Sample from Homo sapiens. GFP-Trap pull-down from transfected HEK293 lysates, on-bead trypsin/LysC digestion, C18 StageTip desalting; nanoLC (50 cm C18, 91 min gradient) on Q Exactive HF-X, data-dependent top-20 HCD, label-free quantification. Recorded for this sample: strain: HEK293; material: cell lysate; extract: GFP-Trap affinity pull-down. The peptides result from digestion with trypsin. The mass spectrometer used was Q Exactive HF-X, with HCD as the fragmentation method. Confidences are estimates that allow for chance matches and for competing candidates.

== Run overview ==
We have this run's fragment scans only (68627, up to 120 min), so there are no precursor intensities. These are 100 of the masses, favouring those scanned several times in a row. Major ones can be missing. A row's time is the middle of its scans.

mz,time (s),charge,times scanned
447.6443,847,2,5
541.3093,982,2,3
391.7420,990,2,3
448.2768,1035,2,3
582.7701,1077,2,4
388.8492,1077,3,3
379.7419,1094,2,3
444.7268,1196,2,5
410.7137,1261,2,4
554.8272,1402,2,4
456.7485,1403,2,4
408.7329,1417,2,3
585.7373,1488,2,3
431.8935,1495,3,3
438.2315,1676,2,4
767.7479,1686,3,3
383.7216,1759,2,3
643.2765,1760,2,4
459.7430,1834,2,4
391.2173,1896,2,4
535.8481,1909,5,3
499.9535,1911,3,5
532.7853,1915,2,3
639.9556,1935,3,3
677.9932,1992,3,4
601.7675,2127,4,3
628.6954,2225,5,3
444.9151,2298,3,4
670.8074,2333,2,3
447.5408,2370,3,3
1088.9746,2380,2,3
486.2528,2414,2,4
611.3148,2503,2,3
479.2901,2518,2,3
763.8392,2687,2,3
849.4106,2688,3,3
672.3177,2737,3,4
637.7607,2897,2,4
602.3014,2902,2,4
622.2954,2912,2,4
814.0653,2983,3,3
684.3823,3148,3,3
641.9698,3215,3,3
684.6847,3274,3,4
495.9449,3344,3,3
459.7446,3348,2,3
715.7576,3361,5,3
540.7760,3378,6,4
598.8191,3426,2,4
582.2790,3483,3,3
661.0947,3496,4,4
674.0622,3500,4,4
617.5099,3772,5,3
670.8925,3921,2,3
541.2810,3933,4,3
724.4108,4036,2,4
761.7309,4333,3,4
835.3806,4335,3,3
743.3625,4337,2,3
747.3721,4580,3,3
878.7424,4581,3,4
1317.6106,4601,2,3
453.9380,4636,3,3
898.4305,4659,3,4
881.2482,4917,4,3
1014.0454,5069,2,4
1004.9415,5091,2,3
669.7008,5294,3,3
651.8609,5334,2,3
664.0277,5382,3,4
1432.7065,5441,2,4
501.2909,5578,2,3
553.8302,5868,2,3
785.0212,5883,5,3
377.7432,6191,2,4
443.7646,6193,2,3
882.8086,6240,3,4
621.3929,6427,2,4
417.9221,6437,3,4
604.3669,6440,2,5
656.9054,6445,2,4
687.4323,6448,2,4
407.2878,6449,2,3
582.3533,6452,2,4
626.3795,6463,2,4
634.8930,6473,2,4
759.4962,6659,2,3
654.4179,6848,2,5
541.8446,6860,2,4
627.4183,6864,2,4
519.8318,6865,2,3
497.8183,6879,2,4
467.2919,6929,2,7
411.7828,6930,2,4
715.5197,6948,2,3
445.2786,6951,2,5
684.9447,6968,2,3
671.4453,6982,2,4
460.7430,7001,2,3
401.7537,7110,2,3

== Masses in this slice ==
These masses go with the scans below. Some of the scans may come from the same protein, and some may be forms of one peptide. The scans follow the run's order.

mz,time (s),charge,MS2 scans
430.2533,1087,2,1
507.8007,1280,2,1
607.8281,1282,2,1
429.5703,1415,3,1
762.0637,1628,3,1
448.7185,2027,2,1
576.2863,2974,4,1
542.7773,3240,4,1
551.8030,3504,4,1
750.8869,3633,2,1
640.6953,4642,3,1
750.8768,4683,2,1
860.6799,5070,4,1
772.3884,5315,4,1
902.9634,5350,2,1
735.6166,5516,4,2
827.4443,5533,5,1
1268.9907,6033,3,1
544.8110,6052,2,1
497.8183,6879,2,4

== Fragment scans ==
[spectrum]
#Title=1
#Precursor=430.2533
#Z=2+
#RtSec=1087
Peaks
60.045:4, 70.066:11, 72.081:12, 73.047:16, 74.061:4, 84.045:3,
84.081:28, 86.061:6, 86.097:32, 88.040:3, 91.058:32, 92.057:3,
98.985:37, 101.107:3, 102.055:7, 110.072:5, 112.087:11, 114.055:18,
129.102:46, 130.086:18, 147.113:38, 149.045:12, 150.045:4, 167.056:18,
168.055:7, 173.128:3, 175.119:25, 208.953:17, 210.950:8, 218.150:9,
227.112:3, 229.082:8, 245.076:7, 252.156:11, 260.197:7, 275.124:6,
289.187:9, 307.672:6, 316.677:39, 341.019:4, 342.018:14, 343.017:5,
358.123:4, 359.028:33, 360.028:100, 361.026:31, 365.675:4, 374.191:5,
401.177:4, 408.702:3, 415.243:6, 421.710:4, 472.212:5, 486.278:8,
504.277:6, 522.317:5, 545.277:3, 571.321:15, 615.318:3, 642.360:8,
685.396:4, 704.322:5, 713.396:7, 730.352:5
Peak annotations:
- 147.11: y1
- 218.15: y2
- 289.19: y3
- 571.32: b5
- 642.36: b6
- 713.40: b7
- 129.10: y1-18
- 130.09: y1-17
- 227.11: b2-17
- 60.05: a1
- 685.40: a7
- 72.08: immonium V
- 84.08: immonium K-17
- 86.10: immonium L/I
- 88.04: immonium D
- 101.11: immonium K
- 112.09: immonium R-17
Assignment: SRVIDAAK
ID confidence: 90%
Other candidates: none found

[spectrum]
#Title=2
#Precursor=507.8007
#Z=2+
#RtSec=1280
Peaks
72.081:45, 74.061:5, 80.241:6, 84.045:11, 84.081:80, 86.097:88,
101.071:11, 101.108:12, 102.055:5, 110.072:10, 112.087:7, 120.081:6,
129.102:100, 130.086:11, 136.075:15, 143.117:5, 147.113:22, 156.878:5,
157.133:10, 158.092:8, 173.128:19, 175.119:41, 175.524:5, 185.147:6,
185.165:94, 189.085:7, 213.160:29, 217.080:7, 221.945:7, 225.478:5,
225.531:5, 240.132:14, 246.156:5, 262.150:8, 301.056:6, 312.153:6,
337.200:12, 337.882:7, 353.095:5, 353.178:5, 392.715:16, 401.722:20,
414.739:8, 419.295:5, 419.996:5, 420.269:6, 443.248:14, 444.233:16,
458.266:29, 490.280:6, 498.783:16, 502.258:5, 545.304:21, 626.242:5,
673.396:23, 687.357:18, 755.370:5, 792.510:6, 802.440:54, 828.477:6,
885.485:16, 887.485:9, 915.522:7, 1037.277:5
Peak annotations:
- 175.12: y1
- 545.30: y4
- 673.40: y5
- 337.20: y5(2+)
- 802.44: y6
- 401.72: y6(2+)
- 915.52: y7
- 458.27: y7(2+)
- 213.16: b2
- 158.09: y1-17
- 392.72: y6-18(2+)
- 185.17: a2
- 72.08: immonium V
- 84.05: immonium E-18
- 84.08: immonium K-17
- 86.10: immonium L/I
- 101.07: immonium Q
- 101.11: immonium K
- 102.06: immonium E
- 112.09: immonium R-17
Assignment: VIEKQLER
ID confidence: 99%
Other candidates: none found

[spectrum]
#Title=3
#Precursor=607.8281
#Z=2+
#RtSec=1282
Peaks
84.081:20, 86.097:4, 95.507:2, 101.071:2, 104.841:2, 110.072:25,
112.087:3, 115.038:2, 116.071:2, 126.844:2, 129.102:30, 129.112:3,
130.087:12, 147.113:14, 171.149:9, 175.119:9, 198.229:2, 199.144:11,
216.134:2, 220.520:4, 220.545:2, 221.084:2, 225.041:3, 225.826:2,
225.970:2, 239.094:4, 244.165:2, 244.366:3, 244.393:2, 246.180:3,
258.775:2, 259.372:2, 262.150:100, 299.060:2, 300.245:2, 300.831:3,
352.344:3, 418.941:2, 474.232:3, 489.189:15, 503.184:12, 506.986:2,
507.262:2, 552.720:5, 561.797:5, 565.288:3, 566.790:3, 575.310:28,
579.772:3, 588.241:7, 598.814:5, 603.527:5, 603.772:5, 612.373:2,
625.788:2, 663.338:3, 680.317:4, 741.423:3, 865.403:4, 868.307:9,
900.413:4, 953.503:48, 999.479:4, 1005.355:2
Peak annotations:
- 175.12: y1
- 262.15: y2
- 474.23: y4
- 199.14: b2
- 741.42: b7
- 953.50: b9
- 900.41: y8-17
- 999.48: y9-17
- 171.15: a2
- 112.09: immonium R-17
- 129.11: immonium R
Assignment: VVVTGREPDSR
ID confidence: 98%
Other candidates: none found

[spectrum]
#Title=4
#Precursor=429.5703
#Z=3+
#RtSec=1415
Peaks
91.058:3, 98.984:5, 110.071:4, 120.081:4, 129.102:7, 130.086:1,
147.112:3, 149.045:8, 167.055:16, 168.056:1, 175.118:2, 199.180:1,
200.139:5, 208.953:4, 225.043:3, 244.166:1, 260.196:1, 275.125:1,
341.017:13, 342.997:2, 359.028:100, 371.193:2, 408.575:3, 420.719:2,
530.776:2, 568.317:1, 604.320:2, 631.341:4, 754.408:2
Peak annotations:
- 147.11: y1
- 604.32: b5
- 371.19: b6(2+)
- 129.10: y1-18
- 130.09: y1-17
- 110.07: immonium H
- 120.08: immonium F
Assignment: SRNVFHIASQK
ID confidence: 90%
Other candidates: none found

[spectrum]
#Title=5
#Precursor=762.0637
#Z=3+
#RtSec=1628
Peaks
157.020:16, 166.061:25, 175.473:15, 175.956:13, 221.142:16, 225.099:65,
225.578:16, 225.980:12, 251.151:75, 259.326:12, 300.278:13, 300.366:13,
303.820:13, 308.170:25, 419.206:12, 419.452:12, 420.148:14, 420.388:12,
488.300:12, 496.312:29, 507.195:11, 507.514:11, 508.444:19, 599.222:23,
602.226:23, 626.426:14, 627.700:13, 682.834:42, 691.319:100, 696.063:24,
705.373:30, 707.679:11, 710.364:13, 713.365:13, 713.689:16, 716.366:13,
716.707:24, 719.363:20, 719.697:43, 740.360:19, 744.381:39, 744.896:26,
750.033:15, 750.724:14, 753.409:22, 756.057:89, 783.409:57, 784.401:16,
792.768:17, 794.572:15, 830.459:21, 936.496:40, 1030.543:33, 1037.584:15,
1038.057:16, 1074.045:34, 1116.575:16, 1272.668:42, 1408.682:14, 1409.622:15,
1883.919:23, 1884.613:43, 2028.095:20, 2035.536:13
Peak annotations:
- 496.31: y8(2+)
- 830.46: y14(2+)
- 936.50: y16(2+)
- 1030.54: y18(2+)
- 1074.05: y19(2+)
- 225.10: b2
- 753.41: y13-17(2+)
- 756.06: p-18(3+)
Assignment: HSSTPDHTSTLEPPRLPQRK
ID confidence: 90%
Other candidates: none found

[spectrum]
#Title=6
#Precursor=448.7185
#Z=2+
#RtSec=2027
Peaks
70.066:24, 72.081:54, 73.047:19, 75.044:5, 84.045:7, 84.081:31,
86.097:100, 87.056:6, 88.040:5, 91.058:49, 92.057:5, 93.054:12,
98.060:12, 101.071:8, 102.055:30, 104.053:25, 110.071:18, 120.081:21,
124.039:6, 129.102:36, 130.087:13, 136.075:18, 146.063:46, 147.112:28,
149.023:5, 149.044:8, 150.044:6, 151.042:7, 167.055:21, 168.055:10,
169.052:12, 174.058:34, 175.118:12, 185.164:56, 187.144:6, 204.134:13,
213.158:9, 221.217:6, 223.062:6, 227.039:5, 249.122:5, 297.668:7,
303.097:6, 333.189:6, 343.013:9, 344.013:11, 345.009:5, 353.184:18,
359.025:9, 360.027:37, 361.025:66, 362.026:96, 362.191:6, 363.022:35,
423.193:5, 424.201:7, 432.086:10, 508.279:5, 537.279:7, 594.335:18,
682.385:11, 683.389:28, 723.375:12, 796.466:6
Peak annotations:
- 147.11: y1
- 594.34: y5
- 297.67: y5(2+)
- 723.38: y6
- 362.19: y6(2+)
- 174.06: b1
- 303.10: b2
- 129.10: y1-18
- 130.09: y1-17
- 353.18: y6-18(2+)
- 146.06: a1
- 84.05: immonium E-18
- 84.08: immonium K-17
- 102.06: immonium E
- 104.05: immonium M
- 120.08: immonium F
Assignment: (+42.01)-MEFSGRK
ID confidence: 90%
Other candidates: none found

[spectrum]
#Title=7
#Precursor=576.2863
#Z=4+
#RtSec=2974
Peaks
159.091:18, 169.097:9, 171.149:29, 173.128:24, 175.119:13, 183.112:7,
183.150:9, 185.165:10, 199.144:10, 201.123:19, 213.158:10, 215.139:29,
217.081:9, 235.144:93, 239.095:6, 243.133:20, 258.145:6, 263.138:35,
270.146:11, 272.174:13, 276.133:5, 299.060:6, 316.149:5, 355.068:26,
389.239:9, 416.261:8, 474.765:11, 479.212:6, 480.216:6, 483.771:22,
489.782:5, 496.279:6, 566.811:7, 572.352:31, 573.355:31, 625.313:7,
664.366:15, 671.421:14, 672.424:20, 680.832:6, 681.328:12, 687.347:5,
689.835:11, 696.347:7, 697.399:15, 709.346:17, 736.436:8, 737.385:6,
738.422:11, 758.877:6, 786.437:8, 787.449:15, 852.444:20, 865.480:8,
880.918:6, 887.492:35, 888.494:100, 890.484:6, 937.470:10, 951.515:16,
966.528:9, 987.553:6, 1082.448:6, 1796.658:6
Peak annotations:
- 736.44: y6
- 865.48: y7
- 489.78: y8(2+)
- 880.92: y15(2+)
- 937.47: y16(2+)
- 625.31: y16(3+)
- 687.35: y17(3+)
- 243.13: b2
- 215.14: a2
- 159.09: immonium W
Assignment: IEWLESHQDADIEDFKAKK
ID confidence: 90%
Other candidates: none found

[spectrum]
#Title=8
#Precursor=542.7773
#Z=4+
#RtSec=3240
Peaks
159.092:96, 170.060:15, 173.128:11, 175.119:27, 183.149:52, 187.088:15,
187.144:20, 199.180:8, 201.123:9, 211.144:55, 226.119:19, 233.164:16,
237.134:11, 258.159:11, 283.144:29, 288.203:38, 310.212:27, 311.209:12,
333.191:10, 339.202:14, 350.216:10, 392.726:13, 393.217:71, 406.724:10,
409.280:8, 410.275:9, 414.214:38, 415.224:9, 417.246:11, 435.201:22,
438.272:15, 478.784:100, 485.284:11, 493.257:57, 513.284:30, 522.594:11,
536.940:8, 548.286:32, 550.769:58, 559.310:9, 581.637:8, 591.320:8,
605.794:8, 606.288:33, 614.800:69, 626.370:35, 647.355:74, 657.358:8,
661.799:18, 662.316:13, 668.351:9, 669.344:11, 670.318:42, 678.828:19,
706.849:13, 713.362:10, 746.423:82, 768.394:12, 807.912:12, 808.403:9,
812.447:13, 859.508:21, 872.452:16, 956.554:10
Peak annotations:
- 175.12: y1
- 288.20: y2
- 417.25: y3
- 393.22: y6(2+)
- 493.26: y8(2+)
- 550.77: y9(2+)
- 614.80: y10(2+)
- 678.83: y11(2+)
- 414.21: b3
- 513.28: b4
- 626.37: b5
- 812.45: b6
- 406.72: b6(2+)
- 768.39: y6-17
- 605.79: y10-18(2+)
- 606.29: y10-17(2+)
- 670.32: y11-17(2+)
- 485.28: a4
- 237.13: internal HV
- 350.22: internal LHV
- 159.09: immonium W
Assignment: YLHVLWQQDAEPRDELR
ID confidence: 99%
Other candidates: none found
Apparently also in the isolation window: GAPLVVICQGK, 2+, precursor 542.81. Ions: b3 226.12, b4 339.20, y4 435.20, b5 438.27, y5 548.29, y6 647.36, y7 746.42, y8 859.51, y9 956.55

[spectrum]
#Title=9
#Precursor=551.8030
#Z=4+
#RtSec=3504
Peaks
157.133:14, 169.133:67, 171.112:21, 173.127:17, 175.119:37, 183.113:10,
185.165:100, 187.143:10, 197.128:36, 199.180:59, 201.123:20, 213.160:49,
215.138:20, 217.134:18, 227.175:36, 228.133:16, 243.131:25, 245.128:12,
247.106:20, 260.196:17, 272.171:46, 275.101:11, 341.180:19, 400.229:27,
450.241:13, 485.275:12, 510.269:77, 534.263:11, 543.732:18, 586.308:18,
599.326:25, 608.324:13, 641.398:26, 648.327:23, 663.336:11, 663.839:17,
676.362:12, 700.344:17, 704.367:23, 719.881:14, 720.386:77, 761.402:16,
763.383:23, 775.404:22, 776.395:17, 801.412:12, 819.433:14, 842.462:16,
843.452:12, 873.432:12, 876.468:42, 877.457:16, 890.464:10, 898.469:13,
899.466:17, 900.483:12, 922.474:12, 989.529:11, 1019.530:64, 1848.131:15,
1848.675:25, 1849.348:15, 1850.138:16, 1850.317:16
Peak annotations:
- 775.40: y6
- 922.47: y7
- 1019.53: y8
- 510.27: y8(2+)
- 608.32: y10(2+)
- 171.11: b2
- 704.37: b6
- 989.53: b9
- 599.33: y10-18(2+)
- 400.23: b7-18(2+)
- 900.48: b8-18
- 534.26: internal FRET
Assignment: VAFRETITAPVPFDFTHKK
ID confidence: 90%
Other candidates: none found

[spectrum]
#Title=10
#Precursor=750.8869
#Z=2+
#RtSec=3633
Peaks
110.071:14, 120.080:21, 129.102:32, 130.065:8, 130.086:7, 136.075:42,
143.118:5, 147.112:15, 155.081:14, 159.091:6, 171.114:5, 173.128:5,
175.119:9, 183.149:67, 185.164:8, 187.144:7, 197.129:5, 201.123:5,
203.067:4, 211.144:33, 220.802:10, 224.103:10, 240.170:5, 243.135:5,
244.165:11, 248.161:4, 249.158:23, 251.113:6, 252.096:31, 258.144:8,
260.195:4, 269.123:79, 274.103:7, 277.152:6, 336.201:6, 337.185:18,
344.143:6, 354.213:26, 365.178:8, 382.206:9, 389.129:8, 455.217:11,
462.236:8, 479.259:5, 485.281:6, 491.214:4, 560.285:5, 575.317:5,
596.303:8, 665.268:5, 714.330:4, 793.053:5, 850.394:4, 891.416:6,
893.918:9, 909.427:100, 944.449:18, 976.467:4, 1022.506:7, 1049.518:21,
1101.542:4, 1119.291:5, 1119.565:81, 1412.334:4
Peak annotations:
- 147.11: y1
- 248.16: y2
- 596.30: y6
- 909.43: y9
- 455.22: y9(2+)
- 1022.51: y10
- 1119.57: y11
- 560.29: y11(2+)
- 269.12: b3
- 382.21: b4
- 479.26: b5
- 1049.52: b11
- 129.10: y1-18
- 130.09: y1-17
- 891.42: y9-18
- 251.11: b3-18
- 252.10: b3-17
- 365.18: b4-17
- 462.24: b5-17
- 575.32: b6-17
- 354.21: a4
- 155.08: internal GP
- 183.15: internal PL-28
- 211.14: internal PL
- 274.10: internal SEG
- 120.08: immonium F
Assignment: NGPLPIPSEGSGFTK
ID confidence: 99%
Other candidates: none found

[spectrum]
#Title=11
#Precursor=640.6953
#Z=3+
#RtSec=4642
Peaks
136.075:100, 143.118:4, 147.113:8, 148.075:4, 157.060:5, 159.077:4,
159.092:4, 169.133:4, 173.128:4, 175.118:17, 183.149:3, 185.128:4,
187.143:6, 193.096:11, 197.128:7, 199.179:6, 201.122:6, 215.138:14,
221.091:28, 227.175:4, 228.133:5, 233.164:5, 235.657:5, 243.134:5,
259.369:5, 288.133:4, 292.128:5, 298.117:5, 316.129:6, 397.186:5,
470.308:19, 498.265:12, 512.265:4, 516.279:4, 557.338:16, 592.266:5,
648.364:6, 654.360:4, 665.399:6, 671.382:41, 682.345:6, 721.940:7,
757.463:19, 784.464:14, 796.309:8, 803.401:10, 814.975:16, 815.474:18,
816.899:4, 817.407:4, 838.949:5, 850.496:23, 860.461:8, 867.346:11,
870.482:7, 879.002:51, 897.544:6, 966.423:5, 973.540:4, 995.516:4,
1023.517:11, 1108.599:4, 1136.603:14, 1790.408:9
Peak annotations:
- 175.12: y1
- 470.31: y4
- 235.66: y4(2+)
- 557.34: y5
- 671.38: y6
- 784.46: y7
- 897.54: y8
- 665.40: y11(2+)
- 721.94: y12(2+)
- 757.46: y13(2+)
- 814.98: y14(2+)
- 850.50: y15(2+)
- 879.00: y16(2+)
- 221.09: b2
- 292.13: b3
- 860.46: b8
- 1023.52: b9
- 512.27: b9(2+)
- 1136.60: b10
- 654.36: y6-17
- 870.48: y16-17(2+)
- 193.10: a2
- 169.13: internal PV-28
- 185.13: internal AL
- 197.13: internal PV
- 199.18: internal LI-28
- 227.18: internal LI
- 228.13: internal IN
- 136.08: immonium Y
- 815.47: y14(2+) iso1
Assignment: YGADALRLYLINSPVVR
ID confidence: 99%
Other candidates: none found

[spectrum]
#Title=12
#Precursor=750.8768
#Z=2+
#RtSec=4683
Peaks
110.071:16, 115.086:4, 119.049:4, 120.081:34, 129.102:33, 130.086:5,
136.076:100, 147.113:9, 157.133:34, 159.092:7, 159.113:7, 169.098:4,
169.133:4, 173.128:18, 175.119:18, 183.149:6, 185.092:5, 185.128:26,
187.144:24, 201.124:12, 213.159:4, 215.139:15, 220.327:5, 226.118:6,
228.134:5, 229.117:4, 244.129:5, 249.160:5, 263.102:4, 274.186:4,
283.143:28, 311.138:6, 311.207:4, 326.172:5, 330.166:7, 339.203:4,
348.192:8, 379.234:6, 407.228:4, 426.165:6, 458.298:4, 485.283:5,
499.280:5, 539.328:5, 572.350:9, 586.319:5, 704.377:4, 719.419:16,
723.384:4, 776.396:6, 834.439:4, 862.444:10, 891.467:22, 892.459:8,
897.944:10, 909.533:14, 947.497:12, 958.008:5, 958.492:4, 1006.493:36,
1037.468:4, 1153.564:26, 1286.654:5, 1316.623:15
Peak annotations:
- 175.12: y1
- 274.19: y2
- 572.35: y5
- 719.42: y6
- 834.44: y7
- 891.47: y8
- 1006.49: y9
- 1153.56: y10
- 1316.62: y11
- 185.13: b2
- 348.19: b3
- 157.13: a2
- 213.16: internal IV
- 263.10: internal FD
- 283.14: internal YF-28
- 311.14: internal YF
- 426.17: internal YFD
- 120.08: immonium F
- 136.08: immonium Y
Assignment: AIYFDGDFGQIVR
ID confidence: 99%
Other candidates: none found

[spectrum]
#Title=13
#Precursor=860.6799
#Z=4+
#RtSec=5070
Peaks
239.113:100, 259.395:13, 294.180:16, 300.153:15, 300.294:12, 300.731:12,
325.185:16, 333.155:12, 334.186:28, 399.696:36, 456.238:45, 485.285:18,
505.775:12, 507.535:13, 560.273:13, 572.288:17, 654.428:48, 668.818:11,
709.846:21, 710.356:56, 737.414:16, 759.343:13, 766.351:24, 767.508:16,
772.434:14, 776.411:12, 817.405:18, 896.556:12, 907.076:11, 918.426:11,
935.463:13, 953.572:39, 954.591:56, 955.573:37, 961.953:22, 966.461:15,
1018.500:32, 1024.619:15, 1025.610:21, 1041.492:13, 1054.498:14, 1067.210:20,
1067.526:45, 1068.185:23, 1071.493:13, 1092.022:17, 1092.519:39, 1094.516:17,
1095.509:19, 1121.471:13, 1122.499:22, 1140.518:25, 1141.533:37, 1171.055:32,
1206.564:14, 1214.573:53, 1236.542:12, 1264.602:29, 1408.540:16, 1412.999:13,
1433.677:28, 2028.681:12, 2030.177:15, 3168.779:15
Peak annotations:
- 294.18: y2
- 239.11: b2
- 572.29: b5
- 399.70: b7(2+)
- 456.24: b8(2+)
- 505.78: b9(2+)
- 966.46: b18-18(2+)
Assignment: THPVHPELVSGTFLCLDCQTVIRDVEQQFK
ID confidence: 60%
Other candidates: none found

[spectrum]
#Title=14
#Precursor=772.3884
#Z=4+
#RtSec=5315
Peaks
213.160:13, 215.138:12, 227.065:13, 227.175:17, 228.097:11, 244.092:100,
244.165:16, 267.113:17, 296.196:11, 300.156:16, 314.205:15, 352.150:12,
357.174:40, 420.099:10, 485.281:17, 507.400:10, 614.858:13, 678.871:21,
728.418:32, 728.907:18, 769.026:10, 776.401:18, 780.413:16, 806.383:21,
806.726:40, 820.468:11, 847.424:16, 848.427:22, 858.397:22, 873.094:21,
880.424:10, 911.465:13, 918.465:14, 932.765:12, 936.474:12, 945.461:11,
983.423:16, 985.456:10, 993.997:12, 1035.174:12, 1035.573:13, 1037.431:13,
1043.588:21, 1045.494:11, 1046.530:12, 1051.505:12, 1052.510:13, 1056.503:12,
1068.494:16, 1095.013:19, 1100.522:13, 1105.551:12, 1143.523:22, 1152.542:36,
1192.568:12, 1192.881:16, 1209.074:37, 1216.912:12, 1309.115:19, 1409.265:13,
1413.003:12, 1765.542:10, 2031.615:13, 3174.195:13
Peak annotations:
- 780.41: y6
- 936.47: y15(2+)
- 994.00: y16(2+)
- 1051.51: y17(2+)
- 1095.01: y18(2+)
- 1152.54: y19(2+)
- 1209.07: y20(2+)
- 806.38: y20(3+)
- 1309.12: y22(2+)
- 873.09: y22(3+)
- 244.09: b2
- 357.17: b3
- 1100.52: b10
- 1143.52: y19-18(2+)
- 227.07: b2-17
- 296.20: internal LIS-18
- 314.21: internal LIS
Assignment: DQLISILDSDDLNVDREEHVYESIIR
ID confidence: 90%
Other candidates: none found

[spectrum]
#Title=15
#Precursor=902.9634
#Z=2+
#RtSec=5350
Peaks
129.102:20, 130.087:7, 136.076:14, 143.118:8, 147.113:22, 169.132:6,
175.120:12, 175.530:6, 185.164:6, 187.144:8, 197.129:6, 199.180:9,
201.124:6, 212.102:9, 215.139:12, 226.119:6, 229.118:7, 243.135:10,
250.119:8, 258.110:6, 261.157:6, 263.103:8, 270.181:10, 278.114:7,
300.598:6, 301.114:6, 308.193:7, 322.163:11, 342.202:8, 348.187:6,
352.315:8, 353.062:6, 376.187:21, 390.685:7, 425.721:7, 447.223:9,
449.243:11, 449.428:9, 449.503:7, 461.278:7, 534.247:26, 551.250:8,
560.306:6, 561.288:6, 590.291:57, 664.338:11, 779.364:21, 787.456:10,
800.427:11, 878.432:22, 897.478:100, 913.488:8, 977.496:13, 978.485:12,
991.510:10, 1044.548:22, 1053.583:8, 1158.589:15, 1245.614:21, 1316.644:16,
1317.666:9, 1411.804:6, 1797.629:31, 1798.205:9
Peak annotations:
- 175.12: y1
- 590.29: y6
- 800.43: y8
- 897.48: y9
- 449.24: y9(2+)
- 1044.55: y10
- 1158.59: y11
- 1245.61: y12
- 263.10: b2
- 376.19: b3
- 560.31: b5
- 342.20: internal DLL
Assignment: FDLLASNFPPLPGSSSR
ID confidence: 99%
Other candidates: none found

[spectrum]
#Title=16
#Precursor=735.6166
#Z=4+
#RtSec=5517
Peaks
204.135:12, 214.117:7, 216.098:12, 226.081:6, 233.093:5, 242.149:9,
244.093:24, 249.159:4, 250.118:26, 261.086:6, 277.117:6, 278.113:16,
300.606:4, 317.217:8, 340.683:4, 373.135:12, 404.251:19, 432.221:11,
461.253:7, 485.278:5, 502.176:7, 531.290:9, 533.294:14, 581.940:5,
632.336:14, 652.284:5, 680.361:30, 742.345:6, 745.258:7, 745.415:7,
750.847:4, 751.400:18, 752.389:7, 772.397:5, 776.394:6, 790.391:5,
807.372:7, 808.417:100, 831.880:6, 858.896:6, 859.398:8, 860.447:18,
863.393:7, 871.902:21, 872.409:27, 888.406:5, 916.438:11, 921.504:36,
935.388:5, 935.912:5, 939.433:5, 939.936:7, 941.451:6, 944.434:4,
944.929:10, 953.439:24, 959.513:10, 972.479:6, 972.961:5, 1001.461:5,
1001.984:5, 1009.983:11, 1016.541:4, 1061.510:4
Peak annotations:
- 204.14: y2
- 317.22: y3
- 404.25: y4
- 533.29: y5
- 680.36: y6
- 340.68: y6(2+)
- 751.40: y7
- 808.42: y8
- 921.50: y9
- 461.25: y9(2+)
- 244.09: b2
- 373.14: b3
- 502.18: b4
- 745.26: b6
- 750.85: b12(2+)
- 871.90: b14(2+)
- 953.44: b15(2+)
- 1009.98: b16(2+)
- 226.08: b2-18
- 863.39: b14-17(2+)
- 944.43: b15-18(2+)
- 944.93: b15-17(2+)
- 1001.46: b16-17(2+)
- 216.10: a2
- 242.15: internal LQ
- 277.12: internal FE
- 872.41: b14(2+) iso1
Assignment: NEEENEKEKELQLEYLLGAFESLGK
ID confidence: 99%
Other candidates: none found

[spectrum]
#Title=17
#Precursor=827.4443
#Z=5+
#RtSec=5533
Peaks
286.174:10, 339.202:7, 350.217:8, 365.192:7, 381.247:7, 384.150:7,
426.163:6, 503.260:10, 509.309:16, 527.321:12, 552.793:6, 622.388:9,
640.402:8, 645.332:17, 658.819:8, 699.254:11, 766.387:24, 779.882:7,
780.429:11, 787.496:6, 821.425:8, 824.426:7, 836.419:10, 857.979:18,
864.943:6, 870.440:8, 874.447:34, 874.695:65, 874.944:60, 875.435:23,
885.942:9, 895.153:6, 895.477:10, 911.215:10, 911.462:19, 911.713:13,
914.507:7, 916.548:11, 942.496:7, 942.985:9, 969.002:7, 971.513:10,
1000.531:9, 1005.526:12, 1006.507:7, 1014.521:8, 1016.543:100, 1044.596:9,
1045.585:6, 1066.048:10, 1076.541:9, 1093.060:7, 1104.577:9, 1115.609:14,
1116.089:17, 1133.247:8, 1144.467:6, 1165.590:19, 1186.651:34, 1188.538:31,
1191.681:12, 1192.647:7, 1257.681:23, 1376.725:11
Peak annotations:
- 780.43: y7
- 365.19: b3
- 1192.65: b21(2+)
Assignment: NHLVTLPEAIHFLTEIEVLDVRENPNLVM(+15.99)PPKPADR
ID confidence: 60%
Other candidates: none found
Apparently also in the isolation window: HLVMGDIPAAVNAFQEAASLLGKK, 3+, precursor 827.45. Ions: b3 350.22, b7 766.39, y9 916.55, y11 1191.68

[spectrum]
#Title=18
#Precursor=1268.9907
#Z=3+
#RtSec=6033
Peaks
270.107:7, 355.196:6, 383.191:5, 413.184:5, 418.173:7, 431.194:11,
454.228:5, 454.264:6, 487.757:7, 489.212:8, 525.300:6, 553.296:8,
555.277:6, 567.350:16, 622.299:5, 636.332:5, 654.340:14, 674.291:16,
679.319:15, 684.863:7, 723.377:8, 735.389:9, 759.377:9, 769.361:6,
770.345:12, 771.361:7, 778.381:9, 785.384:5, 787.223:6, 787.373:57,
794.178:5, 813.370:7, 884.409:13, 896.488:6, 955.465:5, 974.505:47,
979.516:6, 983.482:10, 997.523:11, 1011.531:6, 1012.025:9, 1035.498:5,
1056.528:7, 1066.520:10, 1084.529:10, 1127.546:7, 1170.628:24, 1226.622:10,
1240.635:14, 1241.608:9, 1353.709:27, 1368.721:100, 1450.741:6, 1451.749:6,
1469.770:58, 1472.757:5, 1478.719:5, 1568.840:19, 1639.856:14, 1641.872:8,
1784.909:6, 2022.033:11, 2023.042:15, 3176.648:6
Peak annotations:
- 622.30: y5
- 679.32: y6
- 778.38: y7
- 974.51: y9
- 487.76: y9(2+)
- 1170.63: y11
- 636.33: y12(2+)
- 1368.72: y13
- 684.86: y13(2+)
- 1469.77: y14
- 735.39: y14(2+)
- 1568.84: y15
- 1639.86: y16
- 2022.03: y20
- 1011.53: y20(2+)
- 1226.62: y24(2+)
- 418.17: b4
- 489.21: b5
- 674.29: b7
- 787.37: b8
- 955.47: b10
- 1056.53: b11
- 1127.55: b12
- 1240.64: b13
- 1353.71: b14
- 1451.75: y14-18
- 896.49: y18-18(2+)
- 723.38: b8-64
- 769.36: b8-18
- 770.35: b8-17
- 759.38: a8
- 270.11: internal PDG
- 383.19: internal PDGL
- 431.19: internal PTMT
- 454.23: internal PDGLA
- 454.26: internal PATAL
- 553.30: internal PDGLAV
- 567.35: internal PATALL
- 1012.03: y20(2+) iso1
- 2023.04: y20 iso1
Assignment: AM(+15.99)QAAGQIPATALLPTMTPDGLAVTPTPVPVVGSQMTR
ID confidence: 99%
Other candidates: none found

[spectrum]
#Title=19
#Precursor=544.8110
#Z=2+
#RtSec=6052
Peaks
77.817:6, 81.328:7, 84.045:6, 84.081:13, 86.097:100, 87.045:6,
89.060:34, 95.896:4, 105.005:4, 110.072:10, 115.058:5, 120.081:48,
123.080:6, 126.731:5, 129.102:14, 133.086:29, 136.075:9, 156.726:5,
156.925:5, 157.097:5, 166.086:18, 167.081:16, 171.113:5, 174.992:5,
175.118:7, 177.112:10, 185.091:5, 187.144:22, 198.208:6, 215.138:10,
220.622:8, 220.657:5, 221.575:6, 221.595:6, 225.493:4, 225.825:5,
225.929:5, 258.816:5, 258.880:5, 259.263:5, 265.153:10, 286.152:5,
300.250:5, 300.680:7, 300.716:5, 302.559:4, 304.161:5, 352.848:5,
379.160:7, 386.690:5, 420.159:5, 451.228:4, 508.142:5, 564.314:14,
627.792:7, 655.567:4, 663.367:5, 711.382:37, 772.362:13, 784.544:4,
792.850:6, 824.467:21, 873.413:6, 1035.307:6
Peak annotations:
- 166.09: y1
- 265.15: y2
- 451.23: b4
- 564.31: b5
- 711.38: b6
- 824.47: b7
- 84.05: immonium E-18
- 86.10: immonium L/I
- 110.07: immonium H
- 120.08: immonium F
Assignment: HEALLFLVF
ID confidence: 99%
Other candidates: none found

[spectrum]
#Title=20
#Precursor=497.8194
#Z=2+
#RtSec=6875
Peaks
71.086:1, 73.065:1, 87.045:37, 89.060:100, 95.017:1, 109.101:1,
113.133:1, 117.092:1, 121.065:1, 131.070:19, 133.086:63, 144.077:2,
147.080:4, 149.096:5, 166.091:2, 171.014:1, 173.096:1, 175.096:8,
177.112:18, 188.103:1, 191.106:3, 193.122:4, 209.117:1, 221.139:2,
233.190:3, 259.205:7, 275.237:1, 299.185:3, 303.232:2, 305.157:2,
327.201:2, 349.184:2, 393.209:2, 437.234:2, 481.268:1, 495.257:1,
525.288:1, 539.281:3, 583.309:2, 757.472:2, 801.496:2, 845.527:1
Peak annotations: -
Assignment: no confident match

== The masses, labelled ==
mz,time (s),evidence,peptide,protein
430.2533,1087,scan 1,SRVIDAAK,STEEP1
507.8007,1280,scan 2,VIEKQLER,STEEP1
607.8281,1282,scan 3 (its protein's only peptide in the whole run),VVVTGREPDSR,KCTD7 (rests on one peptide)
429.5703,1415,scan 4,SRNVFHIASQK,RBIS
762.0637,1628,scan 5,HSSTPDHTSTLEPPRLPQRK,WDCP
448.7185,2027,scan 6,(+42.01)-MEFSGRK,PRIM2
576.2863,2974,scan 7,IEWLESHQDADIEDFKAKK,HSPA5
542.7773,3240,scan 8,YLHVLWQQDAEPRDELR,ANKRD54
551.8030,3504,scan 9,VAFRETITAPVPFDFTHKK,GFM1
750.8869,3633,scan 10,NGPLPIPSEGSGFTK,ECPAS
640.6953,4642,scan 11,YGADALRLYLINSPVVR,IARS1
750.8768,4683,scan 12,AIYFDGDFGQIVR,GFM1
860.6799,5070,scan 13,THPVHPELVSGTFLCLDCQTVIRDVEQQFK (uncertain),"MCM6, if the peptide is right"
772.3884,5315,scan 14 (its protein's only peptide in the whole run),DQLISILDSDDLNVDREEHVYESIIR,KBTBD8 (rests on one peptide)
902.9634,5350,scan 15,FDLLASNFPPLPGSSSR,LARP4
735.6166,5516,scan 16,NEEENEKEKELQLEYLLGAFESLGK,ECPAS
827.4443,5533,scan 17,NHLVTLPEAIHFLTEIEVLDVRENPNLVM(+15.99)PPKPADR (uncertain),"FLII, if the peptide is right"
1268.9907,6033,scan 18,AM(+15.99)QAAGQIPATALLPTMTPDGLAVTPTPVPVVGSQMTR,U2AF2
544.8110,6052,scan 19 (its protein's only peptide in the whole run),HEALLFLVF,FBH1 (rests on one peptide)
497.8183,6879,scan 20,"likely an ethoxylated polymer, one of a series with steps of C2H4O",-

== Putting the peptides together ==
- Scans 1 and 2: 2 peptides of STING ER exit protein (STEEP1, Q9H5V9). These scans cover residues 56-63 and 184-191 of its 222 residues.
- Scans 9 and 12: 2 peptides of Elongation factor G, mitochondrial (GFM1, Q96RP9). These scans cover residues 222-234 and 523-541 of its 751 residues.
- Scans 10 and 16: 2 peptides of Proteasome adapter and scaffold protein ECM29 (ECPAS, Q5VYK3). These scans cover residues 823-837 and 1677-1701 of its 1845 residues.